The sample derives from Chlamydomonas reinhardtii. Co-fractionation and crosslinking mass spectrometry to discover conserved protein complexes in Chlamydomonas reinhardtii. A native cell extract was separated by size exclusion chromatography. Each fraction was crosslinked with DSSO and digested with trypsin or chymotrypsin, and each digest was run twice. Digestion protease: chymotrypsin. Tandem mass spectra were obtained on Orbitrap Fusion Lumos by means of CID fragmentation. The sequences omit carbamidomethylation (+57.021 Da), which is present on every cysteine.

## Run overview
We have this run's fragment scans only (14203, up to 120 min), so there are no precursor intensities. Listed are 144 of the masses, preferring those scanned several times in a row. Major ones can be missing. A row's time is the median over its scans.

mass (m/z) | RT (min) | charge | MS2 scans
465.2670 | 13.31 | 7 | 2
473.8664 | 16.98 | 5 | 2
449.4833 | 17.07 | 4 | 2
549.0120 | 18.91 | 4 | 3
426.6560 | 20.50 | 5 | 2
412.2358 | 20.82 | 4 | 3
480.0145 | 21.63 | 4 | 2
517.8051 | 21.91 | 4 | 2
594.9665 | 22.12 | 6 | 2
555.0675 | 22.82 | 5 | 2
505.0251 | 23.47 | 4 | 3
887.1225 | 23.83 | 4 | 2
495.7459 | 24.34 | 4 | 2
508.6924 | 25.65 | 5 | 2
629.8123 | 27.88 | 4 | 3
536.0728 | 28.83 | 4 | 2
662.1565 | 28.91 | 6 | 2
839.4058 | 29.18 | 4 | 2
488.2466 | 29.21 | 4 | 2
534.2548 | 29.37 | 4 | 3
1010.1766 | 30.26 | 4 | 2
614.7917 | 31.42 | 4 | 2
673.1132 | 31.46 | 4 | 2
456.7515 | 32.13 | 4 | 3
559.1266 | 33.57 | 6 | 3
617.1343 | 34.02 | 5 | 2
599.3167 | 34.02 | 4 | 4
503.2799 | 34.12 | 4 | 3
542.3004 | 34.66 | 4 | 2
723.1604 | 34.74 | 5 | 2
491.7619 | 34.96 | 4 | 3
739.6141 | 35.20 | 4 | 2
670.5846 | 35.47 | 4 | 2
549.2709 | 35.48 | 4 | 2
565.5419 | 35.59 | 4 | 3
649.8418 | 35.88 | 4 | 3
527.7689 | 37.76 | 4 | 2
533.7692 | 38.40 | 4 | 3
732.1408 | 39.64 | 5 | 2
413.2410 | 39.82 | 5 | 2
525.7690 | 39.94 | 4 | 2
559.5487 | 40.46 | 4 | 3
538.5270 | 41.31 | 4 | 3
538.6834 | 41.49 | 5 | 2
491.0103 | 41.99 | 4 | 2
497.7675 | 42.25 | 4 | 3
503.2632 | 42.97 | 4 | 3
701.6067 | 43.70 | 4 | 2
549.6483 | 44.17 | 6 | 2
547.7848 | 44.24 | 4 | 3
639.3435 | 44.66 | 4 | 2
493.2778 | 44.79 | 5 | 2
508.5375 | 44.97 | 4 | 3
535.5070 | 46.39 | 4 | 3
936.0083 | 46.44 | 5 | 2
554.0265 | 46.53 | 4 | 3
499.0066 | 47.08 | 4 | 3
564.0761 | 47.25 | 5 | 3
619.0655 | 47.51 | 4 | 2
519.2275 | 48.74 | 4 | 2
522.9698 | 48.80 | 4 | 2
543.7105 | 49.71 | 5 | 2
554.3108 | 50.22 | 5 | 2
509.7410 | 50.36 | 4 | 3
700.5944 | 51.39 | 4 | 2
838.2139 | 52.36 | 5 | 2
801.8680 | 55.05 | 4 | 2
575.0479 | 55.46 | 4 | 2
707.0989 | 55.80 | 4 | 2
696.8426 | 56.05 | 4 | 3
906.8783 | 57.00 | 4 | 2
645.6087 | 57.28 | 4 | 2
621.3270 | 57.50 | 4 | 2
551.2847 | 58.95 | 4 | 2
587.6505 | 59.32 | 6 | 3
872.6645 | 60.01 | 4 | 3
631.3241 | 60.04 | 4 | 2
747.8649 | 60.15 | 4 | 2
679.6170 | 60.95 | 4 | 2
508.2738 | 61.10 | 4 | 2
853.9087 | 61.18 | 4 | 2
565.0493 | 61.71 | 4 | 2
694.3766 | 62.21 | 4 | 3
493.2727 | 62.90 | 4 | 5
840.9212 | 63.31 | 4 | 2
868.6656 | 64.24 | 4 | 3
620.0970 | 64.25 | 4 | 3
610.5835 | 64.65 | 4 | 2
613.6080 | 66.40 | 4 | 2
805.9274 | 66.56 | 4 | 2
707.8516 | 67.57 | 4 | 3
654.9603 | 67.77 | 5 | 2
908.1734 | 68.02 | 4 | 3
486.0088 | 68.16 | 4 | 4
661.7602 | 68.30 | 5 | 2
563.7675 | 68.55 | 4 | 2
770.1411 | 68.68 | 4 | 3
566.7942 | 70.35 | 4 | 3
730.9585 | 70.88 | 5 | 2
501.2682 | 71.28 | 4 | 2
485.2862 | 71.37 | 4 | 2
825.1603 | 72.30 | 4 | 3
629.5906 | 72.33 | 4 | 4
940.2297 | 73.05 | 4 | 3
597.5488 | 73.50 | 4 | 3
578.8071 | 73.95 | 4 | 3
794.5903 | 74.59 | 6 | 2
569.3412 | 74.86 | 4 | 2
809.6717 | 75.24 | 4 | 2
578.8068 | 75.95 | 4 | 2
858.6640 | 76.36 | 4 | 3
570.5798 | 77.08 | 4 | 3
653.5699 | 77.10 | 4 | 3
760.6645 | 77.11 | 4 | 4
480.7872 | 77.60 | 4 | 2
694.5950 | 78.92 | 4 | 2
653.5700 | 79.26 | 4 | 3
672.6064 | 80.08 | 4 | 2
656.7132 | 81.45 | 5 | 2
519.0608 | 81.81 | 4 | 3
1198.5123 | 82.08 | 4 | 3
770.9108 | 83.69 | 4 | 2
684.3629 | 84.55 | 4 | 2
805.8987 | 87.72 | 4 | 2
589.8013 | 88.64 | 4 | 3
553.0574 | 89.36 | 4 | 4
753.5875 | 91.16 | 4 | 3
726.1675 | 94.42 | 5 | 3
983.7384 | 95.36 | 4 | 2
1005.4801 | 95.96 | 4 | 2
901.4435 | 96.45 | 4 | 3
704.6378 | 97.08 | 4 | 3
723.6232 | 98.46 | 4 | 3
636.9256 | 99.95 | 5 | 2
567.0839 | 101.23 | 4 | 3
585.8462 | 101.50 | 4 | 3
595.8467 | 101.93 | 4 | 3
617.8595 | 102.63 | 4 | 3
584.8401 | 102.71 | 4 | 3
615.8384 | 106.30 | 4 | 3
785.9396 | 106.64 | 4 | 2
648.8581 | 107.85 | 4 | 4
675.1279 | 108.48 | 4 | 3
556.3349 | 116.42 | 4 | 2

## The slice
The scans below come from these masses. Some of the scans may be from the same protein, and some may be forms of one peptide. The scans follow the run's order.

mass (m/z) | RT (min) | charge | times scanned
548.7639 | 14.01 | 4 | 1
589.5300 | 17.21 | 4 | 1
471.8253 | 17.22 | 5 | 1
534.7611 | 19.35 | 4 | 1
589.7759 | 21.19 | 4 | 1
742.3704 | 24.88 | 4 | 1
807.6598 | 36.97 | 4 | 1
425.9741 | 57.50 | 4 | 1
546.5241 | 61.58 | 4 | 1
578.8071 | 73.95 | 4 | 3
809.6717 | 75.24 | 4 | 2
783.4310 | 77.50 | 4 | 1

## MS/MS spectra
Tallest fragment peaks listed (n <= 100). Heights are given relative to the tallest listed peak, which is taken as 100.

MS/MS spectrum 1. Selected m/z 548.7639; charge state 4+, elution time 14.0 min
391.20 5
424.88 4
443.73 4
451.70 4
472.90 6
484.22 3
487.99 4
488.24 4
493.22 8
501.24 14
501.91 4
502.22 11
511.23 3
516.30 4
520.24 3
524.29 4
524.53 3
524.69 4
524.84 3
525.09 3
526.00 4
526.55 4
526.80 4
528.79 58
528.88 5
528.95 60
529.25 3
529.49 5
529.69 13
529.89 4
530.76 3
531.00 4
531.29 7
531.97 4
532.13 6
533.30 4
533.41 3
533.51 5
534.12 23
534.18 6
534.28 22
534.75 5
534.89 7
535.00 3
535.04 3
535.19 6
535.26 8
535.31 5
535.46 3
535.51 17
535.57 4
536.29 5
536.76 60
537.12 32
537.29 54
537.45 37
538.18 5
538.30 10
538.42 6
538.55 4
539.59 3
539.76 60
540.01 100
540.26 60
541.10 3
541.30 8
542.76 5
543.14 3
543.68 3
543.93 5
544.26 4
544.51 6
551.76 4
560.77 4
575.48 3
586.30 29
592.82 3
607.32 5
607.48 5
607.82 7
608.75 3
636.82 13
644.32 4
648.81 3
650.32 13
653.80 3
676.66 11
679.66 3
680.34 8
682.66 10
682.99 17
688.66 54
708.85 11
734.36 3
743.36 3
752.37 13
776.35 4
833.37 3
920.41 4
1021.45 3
Fragment matches: y5 = 644.32 | y7²⁺ = 443.73 | y9²⁺ = 536.76 | y10²⁺ = 586.30 | y10³⁺ = 391.20 | y11²⁺ = 636.82 | y11³⁺ = 424.88 | y12²⁺ = 680.34 | y13²⁺ = 708.85 | y13³⁺ = 472.90 | y14²⁺ = 752.37 | y14³⁺ = 501.91 | y18³⁺ = 650.32 | y18⁴⁺ = 487.99 | y19³⁺ = 688.66 | b5 = 501.24 | b8 = 776.35 | b9 = 833.37 | b10 = 920.41 | b11 = 1021.45 | b11²⁺ = 511.23 | b12²⁺ = 560.77 | b14²⁺ = 653.80 | b20³⁺ = 679.66 | y14-H2O²⁺ = 743.36 | b5-NH3 = 484.22 | b10-H2O²⁺ = 451.70 | b11-H2O²⁺ = 502.22 | b12-H2O²⁺ = 551.76 | parent-H2O⁴⁺ = 544.26 | parent-NH3⁴⁺ = 544.51 | y18⁴⁺ 13C = 488.24
Rank 1: GADTRSTSGSTVADKNCSKIH - 0.99

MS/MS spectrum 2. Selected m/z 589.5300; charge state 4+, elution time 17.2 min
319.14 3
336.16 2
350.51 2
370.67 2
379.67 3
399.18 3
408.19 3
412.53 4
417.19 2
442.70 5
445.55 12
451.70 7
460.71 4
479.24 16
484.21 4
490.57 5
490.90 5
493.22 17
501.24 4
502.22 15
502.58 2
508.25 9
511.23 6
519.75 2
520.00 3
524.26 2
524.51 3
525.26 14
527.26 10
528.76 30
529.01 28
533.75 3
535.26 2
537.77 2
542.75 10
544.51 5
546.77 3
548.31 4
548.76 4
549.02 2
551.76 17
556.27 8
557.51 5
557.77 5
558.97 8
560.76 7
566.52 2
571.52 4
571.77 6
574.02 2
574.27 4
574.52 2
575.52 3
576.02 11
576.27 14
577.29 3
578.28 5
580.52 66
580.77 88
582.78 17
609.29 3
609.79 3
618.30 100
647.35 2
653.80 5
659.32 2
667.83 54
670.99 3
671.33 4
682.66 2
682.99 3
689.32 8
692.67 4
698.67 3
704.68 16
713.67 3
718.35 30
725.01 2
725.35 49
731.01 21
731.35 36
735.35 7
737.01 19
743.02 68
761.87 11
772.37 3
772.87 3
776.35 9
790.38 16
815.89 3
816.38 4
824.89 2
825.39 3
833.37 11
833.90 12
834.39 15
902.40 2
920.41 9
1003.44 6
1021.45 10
Relative to scan 1, this peptide measures about 163.06 Da heavier. Recurring here: that scan's b5, b8, b9, b10, b11, b11²⁺, b12²⁺ and b14²⁺. Moved by the same mass, divided by the ion's charge: that scan's y7²⁺ to 525.26 (y8²⁺ here), y9²⁺ to 618.30 (y10²⁺ here), y10²⁺ to 667.83 (y11²⁺ here), y10³⁺ to 445.55 (y11³⁺ here), y11²⁺ to 718.35 (y12²⁺ here).
Fragment matches: y2 = 319.14 | y5 = 647.35 | y8²⁺ = 525.26 | y8³⁺ = 350.51 | y9²⁺ = 582.78 | y10²⁺ = 618.30 | y10³⁺ = 412.53 | y11²⁺ = 667.83 | y11³⁺ = 445.55 | y12²⁺ = 718.35 | y12³⁺ = 479.24 | y13²⁺ = 761.87 | y13³⁺ = 508.25 | y14²⁺ = 790.38 | y14³⁺ = 527.26 | y15²⁺ = 833.90 | y15³⁺ = 556.27 | y18³⁺ = 670.99 | y19³⁺ = 704.68 | y19⁴⁺ = 528.76 | y20³⁺ = 743.02 | y20⁴⁺ = 557.51 | b5 = 501.24 | b7 = 689.32 | b8 = 776.35 | b9 = 833.37 | b9²⁺ = 417.19 | b10 = 920.41 | b10²⁺ = 460.71 | b11 = 1021.45 | b11²⁺ = 511.23 | b12²⁺ = 560.76 | b14²⁺ = 653.80 | b21³⁺ = 725.35 | y10-H2O²⁺ = 609.29 | y10-NH3²⁺ = 609.79 | y11-NH3²⁺ = 659.32 | y15-H2O²⁺ = 824.89 | y15-NH3²⁺ = 825.39 | b5-NH3 = 484.21 | b7-H2O²⁺ = 336.16 | b8-H2O²⁺ = 379.67 | b9-H2O²⁺ = 408.19 | b10-H2O = 902.40 | b10-H2O²⁺ = 451.70 | b11-H2O = 1003.44 | b11-H2O²⁺ = 502.22 | b12-H2O²⁺ = 551.76 | y19⁴⁺ 13C = 529.01 | y20⁴⁺ 13C = 557.77 | y18³⁺ 13C = 671.33 | y15²⁺ 13C = 834.39
Rank 1: GADTRSTSGSTVADKNCSKIHY - 0.99

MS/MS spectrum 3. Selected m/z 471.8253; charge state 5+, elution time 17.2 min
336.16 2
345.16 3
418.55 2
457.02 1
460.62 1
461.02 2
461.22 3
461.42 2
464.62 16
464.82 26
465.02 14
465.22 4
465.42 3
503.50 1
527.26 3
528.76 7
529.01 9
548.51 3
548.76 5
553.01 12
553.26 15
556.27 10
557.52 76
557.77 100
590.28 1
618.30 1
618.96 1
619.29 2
Same neutral mass as scan 2, at another charge and at about the same time. The peaks in common include scan 2's y10²⁺, y14³⁺ and y15³⁺.
Fragment matches: y7²⁺ = 461.22 | y10²⁺ = 618.30 | y14³⁺ = 527.26 | y15³⁺ = 556.27 | y17³⁺ = 618.96 | b7²⁺ = 345.16 | b7-H2O²⁺ = 336.16 | y17³⁺ 13C = 619.29
Rank 1: GADTRSTSGSTVADKNCSKIHY - 0.60; or something else - 0.40

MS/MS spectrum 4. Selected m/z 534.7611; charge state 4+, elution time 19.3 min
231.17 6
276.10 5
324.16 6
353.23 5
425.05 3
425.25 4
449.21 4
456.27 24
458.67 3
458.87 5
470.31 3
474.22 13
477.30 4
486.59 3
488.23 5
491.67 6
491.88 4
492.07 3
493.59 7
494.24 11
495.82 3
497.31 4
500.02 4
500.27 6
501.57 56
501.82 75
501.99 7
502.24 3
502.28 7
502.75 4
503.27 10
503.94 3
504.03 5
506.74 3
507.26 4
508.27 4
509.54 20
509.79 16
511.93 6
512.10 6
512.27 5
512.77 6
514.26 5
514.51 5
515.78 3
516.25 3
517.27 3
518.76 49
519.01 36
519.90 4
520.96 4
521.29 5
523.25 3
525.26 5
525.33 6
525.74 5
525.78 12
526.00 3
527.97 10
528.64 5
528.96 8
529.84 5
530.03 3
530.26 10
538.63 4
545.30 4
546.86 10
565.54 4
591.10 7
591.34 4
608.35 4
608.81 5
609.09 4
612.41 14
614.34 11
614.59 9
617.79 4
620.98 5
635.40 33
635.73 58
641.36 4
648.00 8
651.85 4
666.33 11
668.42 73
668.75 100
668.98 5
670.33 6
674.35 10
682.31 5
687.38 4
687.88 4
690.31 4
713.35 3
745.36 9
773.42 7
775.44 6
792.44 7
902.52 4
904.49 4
Fragment matches: y5 = 545.30 | y6 = 674.35 | y7 = 773.42 | y9²⁺ = 515.78 | y11²⁺ = 608.81 | y12²⁺ = 666.33 | y14²⁺ = 745.36 | y17³⁺ = 620.98 | y18⁴⁺ = 502.75 | b3 = 276.10 | b6²⁺ = 324.16 | b12²⁺ = 617.79 | b13²⁺ = 682.31 | b14³⁺ = 488.23 | b19³⁺ = 668.98 | y9-NH3²⁺ = 507.26 | parent-CH4SO⁴⁺ = 518.76 | parent-H2O⁴⁺ = 530.26 | parent-CH4SO⁴⁺ 13C = 519.01
Rank 1: GAM(+15.99)KKDSADADKEVEDRAAL - 0.90

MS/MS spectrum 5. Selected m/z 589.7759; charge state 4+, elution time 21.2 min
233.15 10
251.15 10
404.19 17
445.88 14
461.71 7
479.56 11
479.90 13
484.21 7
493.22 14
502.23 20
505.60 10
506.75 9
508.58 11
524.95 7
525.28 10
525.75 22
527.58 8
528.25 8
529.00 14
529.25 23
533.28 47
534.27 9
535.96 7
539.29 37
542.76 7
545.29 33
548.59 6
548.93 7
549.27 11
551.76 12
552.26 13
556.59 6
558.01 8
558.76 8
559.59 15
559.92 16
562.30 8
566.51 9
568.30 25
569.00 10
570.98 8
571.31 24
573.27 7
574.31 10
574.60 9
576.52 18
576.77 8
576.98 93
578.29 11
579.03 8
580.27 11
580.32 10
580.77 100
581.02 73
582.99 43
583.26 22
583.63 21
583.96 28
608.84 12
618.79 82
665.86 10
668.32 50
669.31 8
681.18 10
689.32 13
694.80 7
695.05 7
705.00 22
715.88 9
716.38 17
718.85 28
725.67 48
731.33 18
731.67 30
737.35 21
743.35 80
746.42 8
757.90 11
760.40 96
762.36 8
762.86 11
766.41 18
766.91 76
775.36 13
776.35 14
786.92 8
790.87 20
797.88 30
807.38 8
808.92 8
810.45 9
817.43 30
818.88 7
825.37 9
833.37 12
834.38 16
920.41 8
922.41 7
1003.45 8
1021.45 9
Against scan 2, this peptide measures about 0.98 Da heavier. Shared peaks include that scan's b7, b8, b9, b10 and b11. Moved by the same mass, divided by the ion's charge: that scan's b21³⁺ to 725.67, y8²⁺ to 525.75, y9²⁺ to 583.26, y10²⁺ to 618.79, y11²⁺ to 668.32.
Fragment matches: y6 = 807.38 | y6²⁺ = 404.19 | y7 = 922.41 | y7²⁺ = 461.71 | y8²⁺ = 525.75 | y9²⁺ = 583.26 | y10²⁺ = 618.79 | y11²⁺ = 668.32 | y11³⁺ = 445.88 | y12²⁺ = 718.85 | y12³⁺ = 479.56 | y13²⁺ = 762.36 | y13³⁺ = 508.58 | y14²⁺ = 790.87 | y14³⁺ = 527.58 | y15²⁺ = 834.38 | y15³⁺ = 556.59 | y19³⁺ = 705.00 | y19⁴⁺ = 529.00 | y20³⁺ = 743.35 | b7 = 689.32 | b8 = 776.35 | b9 = 833.37 | b10 = 920.41 | b11 = 1021.45 | b16²⁺ = 775.36 | b21³⁺ = 725.67 | b5-NH3 = 484.21 | b11-H2O = 1003.45 | b11-H2O²⁺ = 502.23 | b12-H2O²⁺ = 551.76 | y12³⁺ 13C = 479.90 | y19⁴⁺ 13C = 529.25 | b12-H2O²⁺ 13C = 552.26 | y13²⁺ 13C = 762.86
Rank 1: GADTRSTSGSTVADKN(+0.98)CSKIHY - 0.99

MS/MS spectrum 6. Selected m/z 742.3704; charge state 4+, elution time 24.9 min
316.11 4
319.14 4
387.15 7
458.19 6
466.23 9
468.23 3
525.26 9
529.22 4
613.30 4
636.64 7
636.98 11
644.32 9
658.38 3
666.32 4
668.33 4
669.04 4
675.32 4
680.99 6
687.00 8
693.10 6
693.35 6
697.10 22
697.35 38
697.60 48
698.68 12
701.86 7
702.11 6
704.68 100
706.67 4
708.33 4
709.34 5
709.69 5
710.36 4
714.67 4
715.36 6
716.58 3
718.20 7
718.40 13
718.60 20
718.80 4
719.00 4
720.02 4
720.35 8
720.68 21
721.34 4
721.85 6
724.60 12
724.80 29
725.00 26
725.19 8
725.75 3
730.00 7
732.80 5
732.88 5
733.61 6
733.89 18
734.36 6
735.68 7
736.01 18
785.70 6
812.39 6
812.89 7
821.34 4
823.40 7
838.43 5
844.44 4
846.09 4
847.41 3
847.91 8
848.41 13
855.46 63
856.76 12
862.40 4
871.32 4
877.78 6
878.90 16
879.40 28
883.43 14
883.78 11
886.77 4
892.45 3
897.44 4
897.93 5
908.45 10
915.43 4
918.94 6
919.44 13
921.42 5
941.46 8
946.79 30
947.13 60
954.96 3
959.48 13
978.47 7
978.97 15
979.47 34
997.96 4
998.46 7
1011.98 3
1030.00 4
Compared with scan 2, this peptide measures about 611.36 Da heavier. Recurring here: that scan's y2, y8²⁺ and y19³⁺. Shifted by that mass, divided by the ion's charge: scan 2's b14²⁺ to 959.48 (b20²⁺ here), y20³⁺ to 946.79 (y27³⁺ here).
Fragment matches: y2 = 319.14 | y7 = 921.42 | y8²⁺ = 525.26 | y19³⁺ = 704.68 | y22³⁺ = 785.70 | y23³⁺ = 823.40 | y26³⁺ = 908.45 | y27³⁺ = 946.79 | b9 = 855.46 | b20²⁺ = 959.48 | b9-NH3 = 838.43 | y27³⁺ 13C = 947.13
Rank 1: KDGVVLGADTRSTSGSTVADKNCSKIHY - 0.65; or something else - 0.35

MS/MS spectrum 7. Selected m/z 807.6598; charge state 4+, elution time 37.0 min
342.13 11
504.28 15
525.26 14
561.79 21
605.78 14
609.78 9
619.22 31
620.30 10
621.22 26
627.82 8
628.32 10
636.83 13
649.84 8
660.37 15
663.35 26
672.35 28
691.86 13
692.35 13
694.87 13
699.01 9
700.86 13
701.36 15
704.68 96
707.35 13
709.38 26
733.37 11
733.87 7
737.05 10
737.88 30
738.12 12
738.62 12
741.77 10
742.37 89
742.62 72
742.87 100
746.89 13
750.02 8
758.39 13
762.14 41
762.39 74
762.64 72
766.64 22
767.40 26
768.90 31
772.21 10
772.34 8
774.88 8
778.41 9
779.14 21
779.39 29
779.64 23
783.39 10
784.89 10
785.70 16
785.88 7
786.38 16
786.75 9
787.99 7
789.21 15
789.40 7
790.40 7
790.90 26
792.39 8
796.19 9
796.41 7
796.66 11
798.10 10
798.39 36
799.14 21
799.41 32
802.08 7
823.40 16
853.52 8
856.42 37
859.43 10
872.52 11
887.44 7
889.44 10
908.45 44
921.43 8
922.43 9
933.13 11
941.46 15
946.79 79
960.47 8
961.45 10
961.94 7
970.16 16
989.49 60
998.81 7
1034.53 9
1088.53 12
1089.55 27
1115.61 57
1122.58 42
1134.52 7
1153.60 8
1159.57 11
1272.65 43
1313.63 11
Fragment matches: y7 = 921.43 | y8²⁺ = 525.26 | y19³⁺ = 704.68 | y22³⁺ = 785.70 | y23³⁺ = 823.40 | y24³⁺ = 856.42 | y25³⁺ = 889.44 | y26³⁺ = 908.45 | y27³⁺ = 946.79 | y28³⁺ = 989.49 | y28⁴⁺ = 742.37 | y29⁴⁺ = 779.14 | b4 = 504.28 | b6 = 660.37 | b8 = 872.52 | b11 = 1115.61 | b22²⁺ = 1089.55 | b23²⁺ = 1153.60 | b28³⁺ = 970.16 | y10-NH3²⁺ = 609.78 | y28⁴⁺ 13C = 742.62 | y28⁴⁺ 13C2 = 742.87 | y29⁴⁺ 13C = 779.39 | y29⁴⁺ 13C2 = 779.64 | y7 13C = 922.43
Rank 1: IFKDGVVLGADTRSTSGSTVADKNCSKIHY isolated at M+1 - 0.90

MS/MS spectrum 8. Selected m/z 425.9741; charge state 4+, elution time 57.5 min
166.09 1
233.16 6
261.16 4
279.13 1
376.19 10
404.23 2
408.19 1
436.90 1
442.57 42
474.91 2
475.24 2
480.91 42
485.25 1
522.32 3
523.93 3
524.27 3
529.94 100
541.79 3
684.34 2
Fragment matches: y1 = 166.09 | y3 = 485.25 | y8²⁺ = 541.79 | y9³⁺ = 404.23 | y10³⁺ = 442.57 | y11³⁺ = 480.91 | y12³⁺ = 529.94 | b2 = 261.16 | b3 = 376.19 | a2 = 233.16
Rank 1: IFDDKLNRDVRYF - 0.99

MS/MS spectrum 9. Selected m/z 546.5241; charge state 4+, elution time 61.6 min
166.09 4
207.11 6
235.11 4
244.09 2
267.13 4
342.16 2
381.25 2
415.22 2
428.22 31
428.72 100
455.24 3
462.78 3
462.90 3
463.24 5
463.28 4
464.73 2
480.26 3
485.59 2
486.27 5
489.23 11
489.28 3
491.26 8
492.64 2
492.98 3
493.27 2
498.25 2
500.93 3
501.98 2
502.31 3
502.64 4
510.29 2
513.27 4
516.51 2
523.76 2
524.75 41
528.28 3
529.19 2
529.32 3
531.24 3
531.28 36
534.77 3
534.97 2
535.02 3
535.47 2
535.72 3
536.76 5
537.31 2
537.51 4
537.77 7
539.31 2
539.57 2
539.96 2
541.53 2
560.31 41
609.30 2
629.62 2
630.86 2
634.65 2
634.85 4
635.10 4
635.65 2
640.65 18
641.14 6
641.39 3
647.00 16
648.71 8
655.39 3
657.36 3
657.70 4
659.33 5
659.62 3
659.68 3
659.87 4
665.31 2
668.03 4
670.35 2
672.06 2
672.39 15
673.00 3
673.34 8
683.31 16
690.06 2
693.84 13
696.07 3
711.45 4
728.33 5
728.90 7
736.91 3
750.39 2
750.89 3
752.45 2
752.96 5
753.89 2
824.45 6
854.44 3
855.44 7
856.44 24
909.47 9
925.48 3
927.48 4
Fragment matches: y1 = 166.09 | y6 = 683.31 | y6²⁺ = 342.16 | y12²⁺ = 728.33 | y15³⁺ = 609.30 | y16³⁺ = 647.00 | b2 = 244.09 | b11²⁺ = 693.84 | b11³⁺ = 462.90 | b12²⁺ = 750.39 | b16³⁺ = 640.65 | b17³⁺ = 673.00 | y6-H2O = 665.31 | b8-NH3²⁺ = 491.26 | b17³⁺ 13C = 673.34 | b12²⁺ 13C = 750.89
Rank 1: DQIRTIDRVCEIPHEGPF isolated at M+1 - 0.90

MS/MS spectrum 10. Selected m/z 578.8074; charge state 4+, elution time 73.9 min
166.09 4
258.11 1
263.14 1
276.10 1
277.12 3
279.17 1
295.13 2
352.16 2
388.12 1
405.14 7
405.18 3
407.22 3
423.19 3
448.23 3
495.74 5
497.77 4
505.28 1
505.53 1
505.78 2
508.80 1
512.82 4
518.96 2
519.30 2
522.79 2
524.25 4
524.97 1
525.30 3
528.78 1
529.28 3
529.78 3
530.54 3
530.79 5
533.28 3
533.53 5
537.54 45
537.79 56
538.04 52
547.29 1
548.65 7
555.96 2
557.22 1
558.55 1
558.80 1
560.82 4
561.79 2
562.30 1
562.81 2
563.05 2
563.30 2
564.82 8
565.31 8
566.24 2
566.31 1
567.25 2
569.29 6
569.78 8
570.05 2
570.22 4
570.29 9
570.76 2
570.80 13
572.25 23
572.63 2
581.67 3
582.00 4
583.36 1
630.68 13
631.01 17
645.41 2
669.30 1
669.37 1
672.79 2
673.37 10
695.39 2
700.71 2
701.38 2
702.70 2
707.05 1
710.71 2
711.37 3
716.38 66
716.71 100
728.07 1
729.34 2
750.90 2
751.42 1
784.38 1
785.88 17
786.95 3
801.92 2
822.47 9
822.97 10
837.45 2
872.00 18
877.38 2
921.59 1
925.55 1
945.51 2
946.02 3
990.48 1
Fragment matches: y1 = 166.09 | y2 = 295.13 | y3 = 423.19 | y4 = 570.22 | b9²⁺ = 508.80 | b14²⁺ = 786.95 | b14³⁺ = 524.97 | b15²⁺ = 822.47 | b15³⁺ = 548.65 | b16²⁺ = 872.00 | b16³⁺ = 581.67 | b17²⁺ = 945.51 | b17³⁺ = 630.68 | b18³⁺ = 673.37 | b19³⁺ = 716.38 | y2-H2O = 277.12 | y3-H2O = 405.18 | parent-CH4SO⁴⁺ = 562.81 | int(M(+15.99)QE) = 405.14 | parent-CH4SO⁴⁺ 13C = 563.05 | parent-CH4SO⁴⁺ 13C2 = 563.30 | b16³⁺ 13C = 582.00 | b17³⁺ 13C = 631.01 | b19³⁺ 13C = 716.71 | b15²⁺ 13C = 822.97 | b17²⁺ 13C = 946.02
Rank 1: KEHIPVAQLVRETAAVM(+15.99)QEF - 0.90

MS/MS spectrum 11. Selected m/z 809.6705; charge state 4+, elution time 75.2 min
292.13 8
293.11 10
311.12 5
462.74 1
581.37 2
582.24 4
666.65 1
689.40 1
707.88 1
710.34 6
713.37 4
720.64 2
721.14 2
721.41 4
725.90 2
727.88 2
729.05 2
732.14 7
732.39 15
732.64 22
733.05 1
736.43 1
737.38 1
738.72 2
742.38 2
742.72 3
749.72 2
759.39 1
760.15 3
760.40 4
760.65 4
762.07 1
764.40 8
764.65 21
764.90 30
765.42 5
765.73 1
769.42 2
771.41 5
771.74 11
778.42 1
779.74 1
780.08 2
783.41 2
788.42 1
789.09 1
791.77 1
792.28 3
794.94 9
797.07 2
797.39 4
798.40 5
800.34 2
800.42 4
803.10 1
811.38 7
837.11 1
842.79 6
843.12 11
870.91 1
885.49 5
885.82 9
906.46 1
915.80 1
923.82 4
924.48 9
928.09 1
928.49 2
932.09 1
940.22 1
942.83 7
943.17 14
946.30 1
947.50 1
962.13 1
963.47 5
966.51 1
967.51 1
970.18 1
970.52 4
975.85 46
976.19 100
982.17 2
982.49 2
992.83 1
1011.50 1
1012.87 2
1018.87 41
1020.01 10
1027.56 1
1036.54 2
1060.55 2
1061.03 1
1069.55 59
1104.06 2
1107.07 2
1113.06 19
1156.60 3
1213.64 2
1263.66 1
Fragment matches: y2 = 311.12 | y5 = 582.24 | y6 = 710.34 | y7 = 811.38 | y8 = 924.48 | y8²⁺ = 462.74 | b20²⁺ = 970.52 | b22²⁺ = 1107.07 | b23²⁺ = 1156.60 | b23³⁺ = 771.41 | b25²⁺ = 1263.66 | b25³⁺ = 842.79 | b26³⁺ = 885.49 | b27³⁺ = 923.82 | b28³⁺ = 942.83 | b29³⁺ = 975.85 | b30³⁺ = 1018.87 | y2-H2O = 293.11 | y8-H2O = 906.46 | b15-NH3²⁺ = 725.90 | b23³⁺ 13C = 771.74 | b25³⁺ 13C = 843.12 | b26³⁺ 13C = 885.82 | b28³⁺ 13C = 943.17 | b29³⁺ 13C = 976.19
Rank 1: VAKGIRSGVLNDLGSGSNVDLCVITKDGVEY - 0.90

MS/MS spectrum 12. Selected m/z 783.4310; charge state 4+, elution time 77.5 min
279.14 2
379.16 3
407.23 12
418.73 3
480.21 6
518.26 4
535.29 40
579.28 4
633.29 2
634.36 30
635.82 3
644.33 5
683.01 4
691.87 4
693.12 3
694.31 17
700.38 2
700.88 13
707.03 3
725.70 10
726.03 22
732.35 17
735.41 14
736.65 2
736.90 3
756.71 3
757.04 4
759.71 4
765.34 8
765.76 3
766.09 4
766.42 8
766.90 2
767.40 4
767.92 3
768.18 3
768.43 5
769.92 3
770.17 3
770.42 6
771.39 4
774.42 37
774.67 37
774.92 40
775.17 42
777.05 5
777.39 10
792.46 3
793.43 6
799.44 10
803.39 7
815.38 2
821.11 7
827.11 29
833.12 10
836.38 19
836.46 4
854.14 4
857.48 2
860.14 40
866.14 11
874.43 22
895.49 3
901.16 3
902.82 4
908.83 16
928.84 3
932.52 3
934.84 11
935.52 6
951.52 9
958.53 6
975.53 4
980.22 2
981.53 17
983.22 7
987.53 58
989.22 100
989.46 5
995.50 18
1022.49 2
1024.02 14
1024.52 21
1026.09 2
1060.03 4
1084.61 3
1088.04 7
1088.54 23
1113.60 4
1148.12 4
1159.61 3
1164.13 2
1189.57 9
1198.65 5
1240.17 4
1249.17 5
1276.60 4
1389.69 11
Fragment matches: y2 = 279.14 | y3 = 407.23 | y4 = 535.29 | y5 = 634.36 | y6 = 735.41 | y7 = 836.46 | y7²⁺ = 418.73 | y25³⁺ = 901.16 | y26³⁺ = 934.84 | y27³⁺ = 958.53 | y28³⁺ = 987.53 | b16²⁺ = 792.46 | b21²⁺ = 1026.09 | b23²⁺ = 1148.12 | b24²⁺ = 1198.65 | b24³⁺ = 799.44 | b25²⁺ = 1249.17 | b25³⁺ = 833.12 | b26³⁺ = 866.14 | b27³⁺ = 908.83 | b28³⁺ = 951.52 | b29³⁺ = 989.22 | y4-NH3 = 518.26 | b10-H2O = 895.49 | b25-H2O²⁺ = 1240.17
Rank 1: GISATDGVVIATEKKLPSALVDETTVQKIM(+15.99) - 0.90

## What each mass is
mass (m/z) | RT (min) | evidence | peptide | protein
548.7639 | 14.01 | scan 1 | GADTRSTSGSTVADKNCSKIH | Proteasome subunit beta (A8ICB3)
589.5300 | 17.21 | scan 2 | GADTRSTSGSTVADKNCSKIHY | Proteasome subunit beta (A8ICB3)
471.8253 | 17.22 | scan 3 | GADTRSTSGSTVADKNCSKIHY (uncertain) | Proteasome subunit beta (A8ICB3), if the peptide is right
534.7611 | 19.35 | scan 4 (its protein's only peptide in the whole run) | GAM(+15.99)KKDSADADKEVEDRAAL | starch synthase (A0A2K3D096) (rests on one peptide)
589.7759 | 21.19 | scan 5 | GADTRSTSGSTVADKN(+0.98)CSKIHY | Proteasome subunit beta (A8ICB3)
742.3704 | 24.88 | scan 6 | KDGVVLGADTRSTSGSTVADKNCSKIHY (uncertain) | Proteasome subunit beta (A8ICB3), if the peptide is right
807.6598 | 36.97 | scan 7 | IFKDGVVLGADTRSTSGSTVADKNCSKIHY isolated at M+1 | Proteasome subunit beta (A8ICB3)
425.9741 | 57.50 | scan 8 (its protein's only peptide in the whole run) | IFDDKLNRDVRYF | Serine/threonine-protein phosphatase (A8IMP0) (rests on one peptide)
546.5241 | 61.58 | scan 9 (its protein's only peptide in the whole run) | DQIRTIDRVCEIPHEGPF isolated at M+1 | Serine/threonine-protein phosphatase (A8IMP0) (rests on one peptide)
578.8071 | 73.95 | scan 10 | KEHIPVAQLVRETAAVM(+15.99)QEF | Proteasome subunit alpha type (A8JEW4)
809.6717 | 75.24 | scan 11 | VAKGIRSGVLNDLGSGSNVDLCVITKDGVEY | Proteasome subunit beta (A8ICB3)
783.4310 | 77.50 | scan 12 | GISATDGVVIATEKKLPSALVDETTVQKIM(+15.99) | Proteasome subunit alpha type (A8JEW4)

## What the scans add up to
- Scans 1, 2, 5, 7 and 11: 4 peptides of Proteasome subunit beta (CHLRE_10g424400v5, A8ICB3). These scans cover residues 41-70 and 189-219 of its 270 residues. Scans 3 and 6 may belong here too.
- Scans 8 and 9: 2 peptides of Serine/threonine-protein phosphatase (CHLRE_06g308350v5, A8IMP0). These scans cover residues 175-192 and 275-287 of its 307 residues.
- Scans 10 and 12: 2 peptides of Proteasome subunit alpha type (CHLRE_08g373250v5, A8JEW4). These scans cover residues 37-66 and 102-121 of its 235 residues.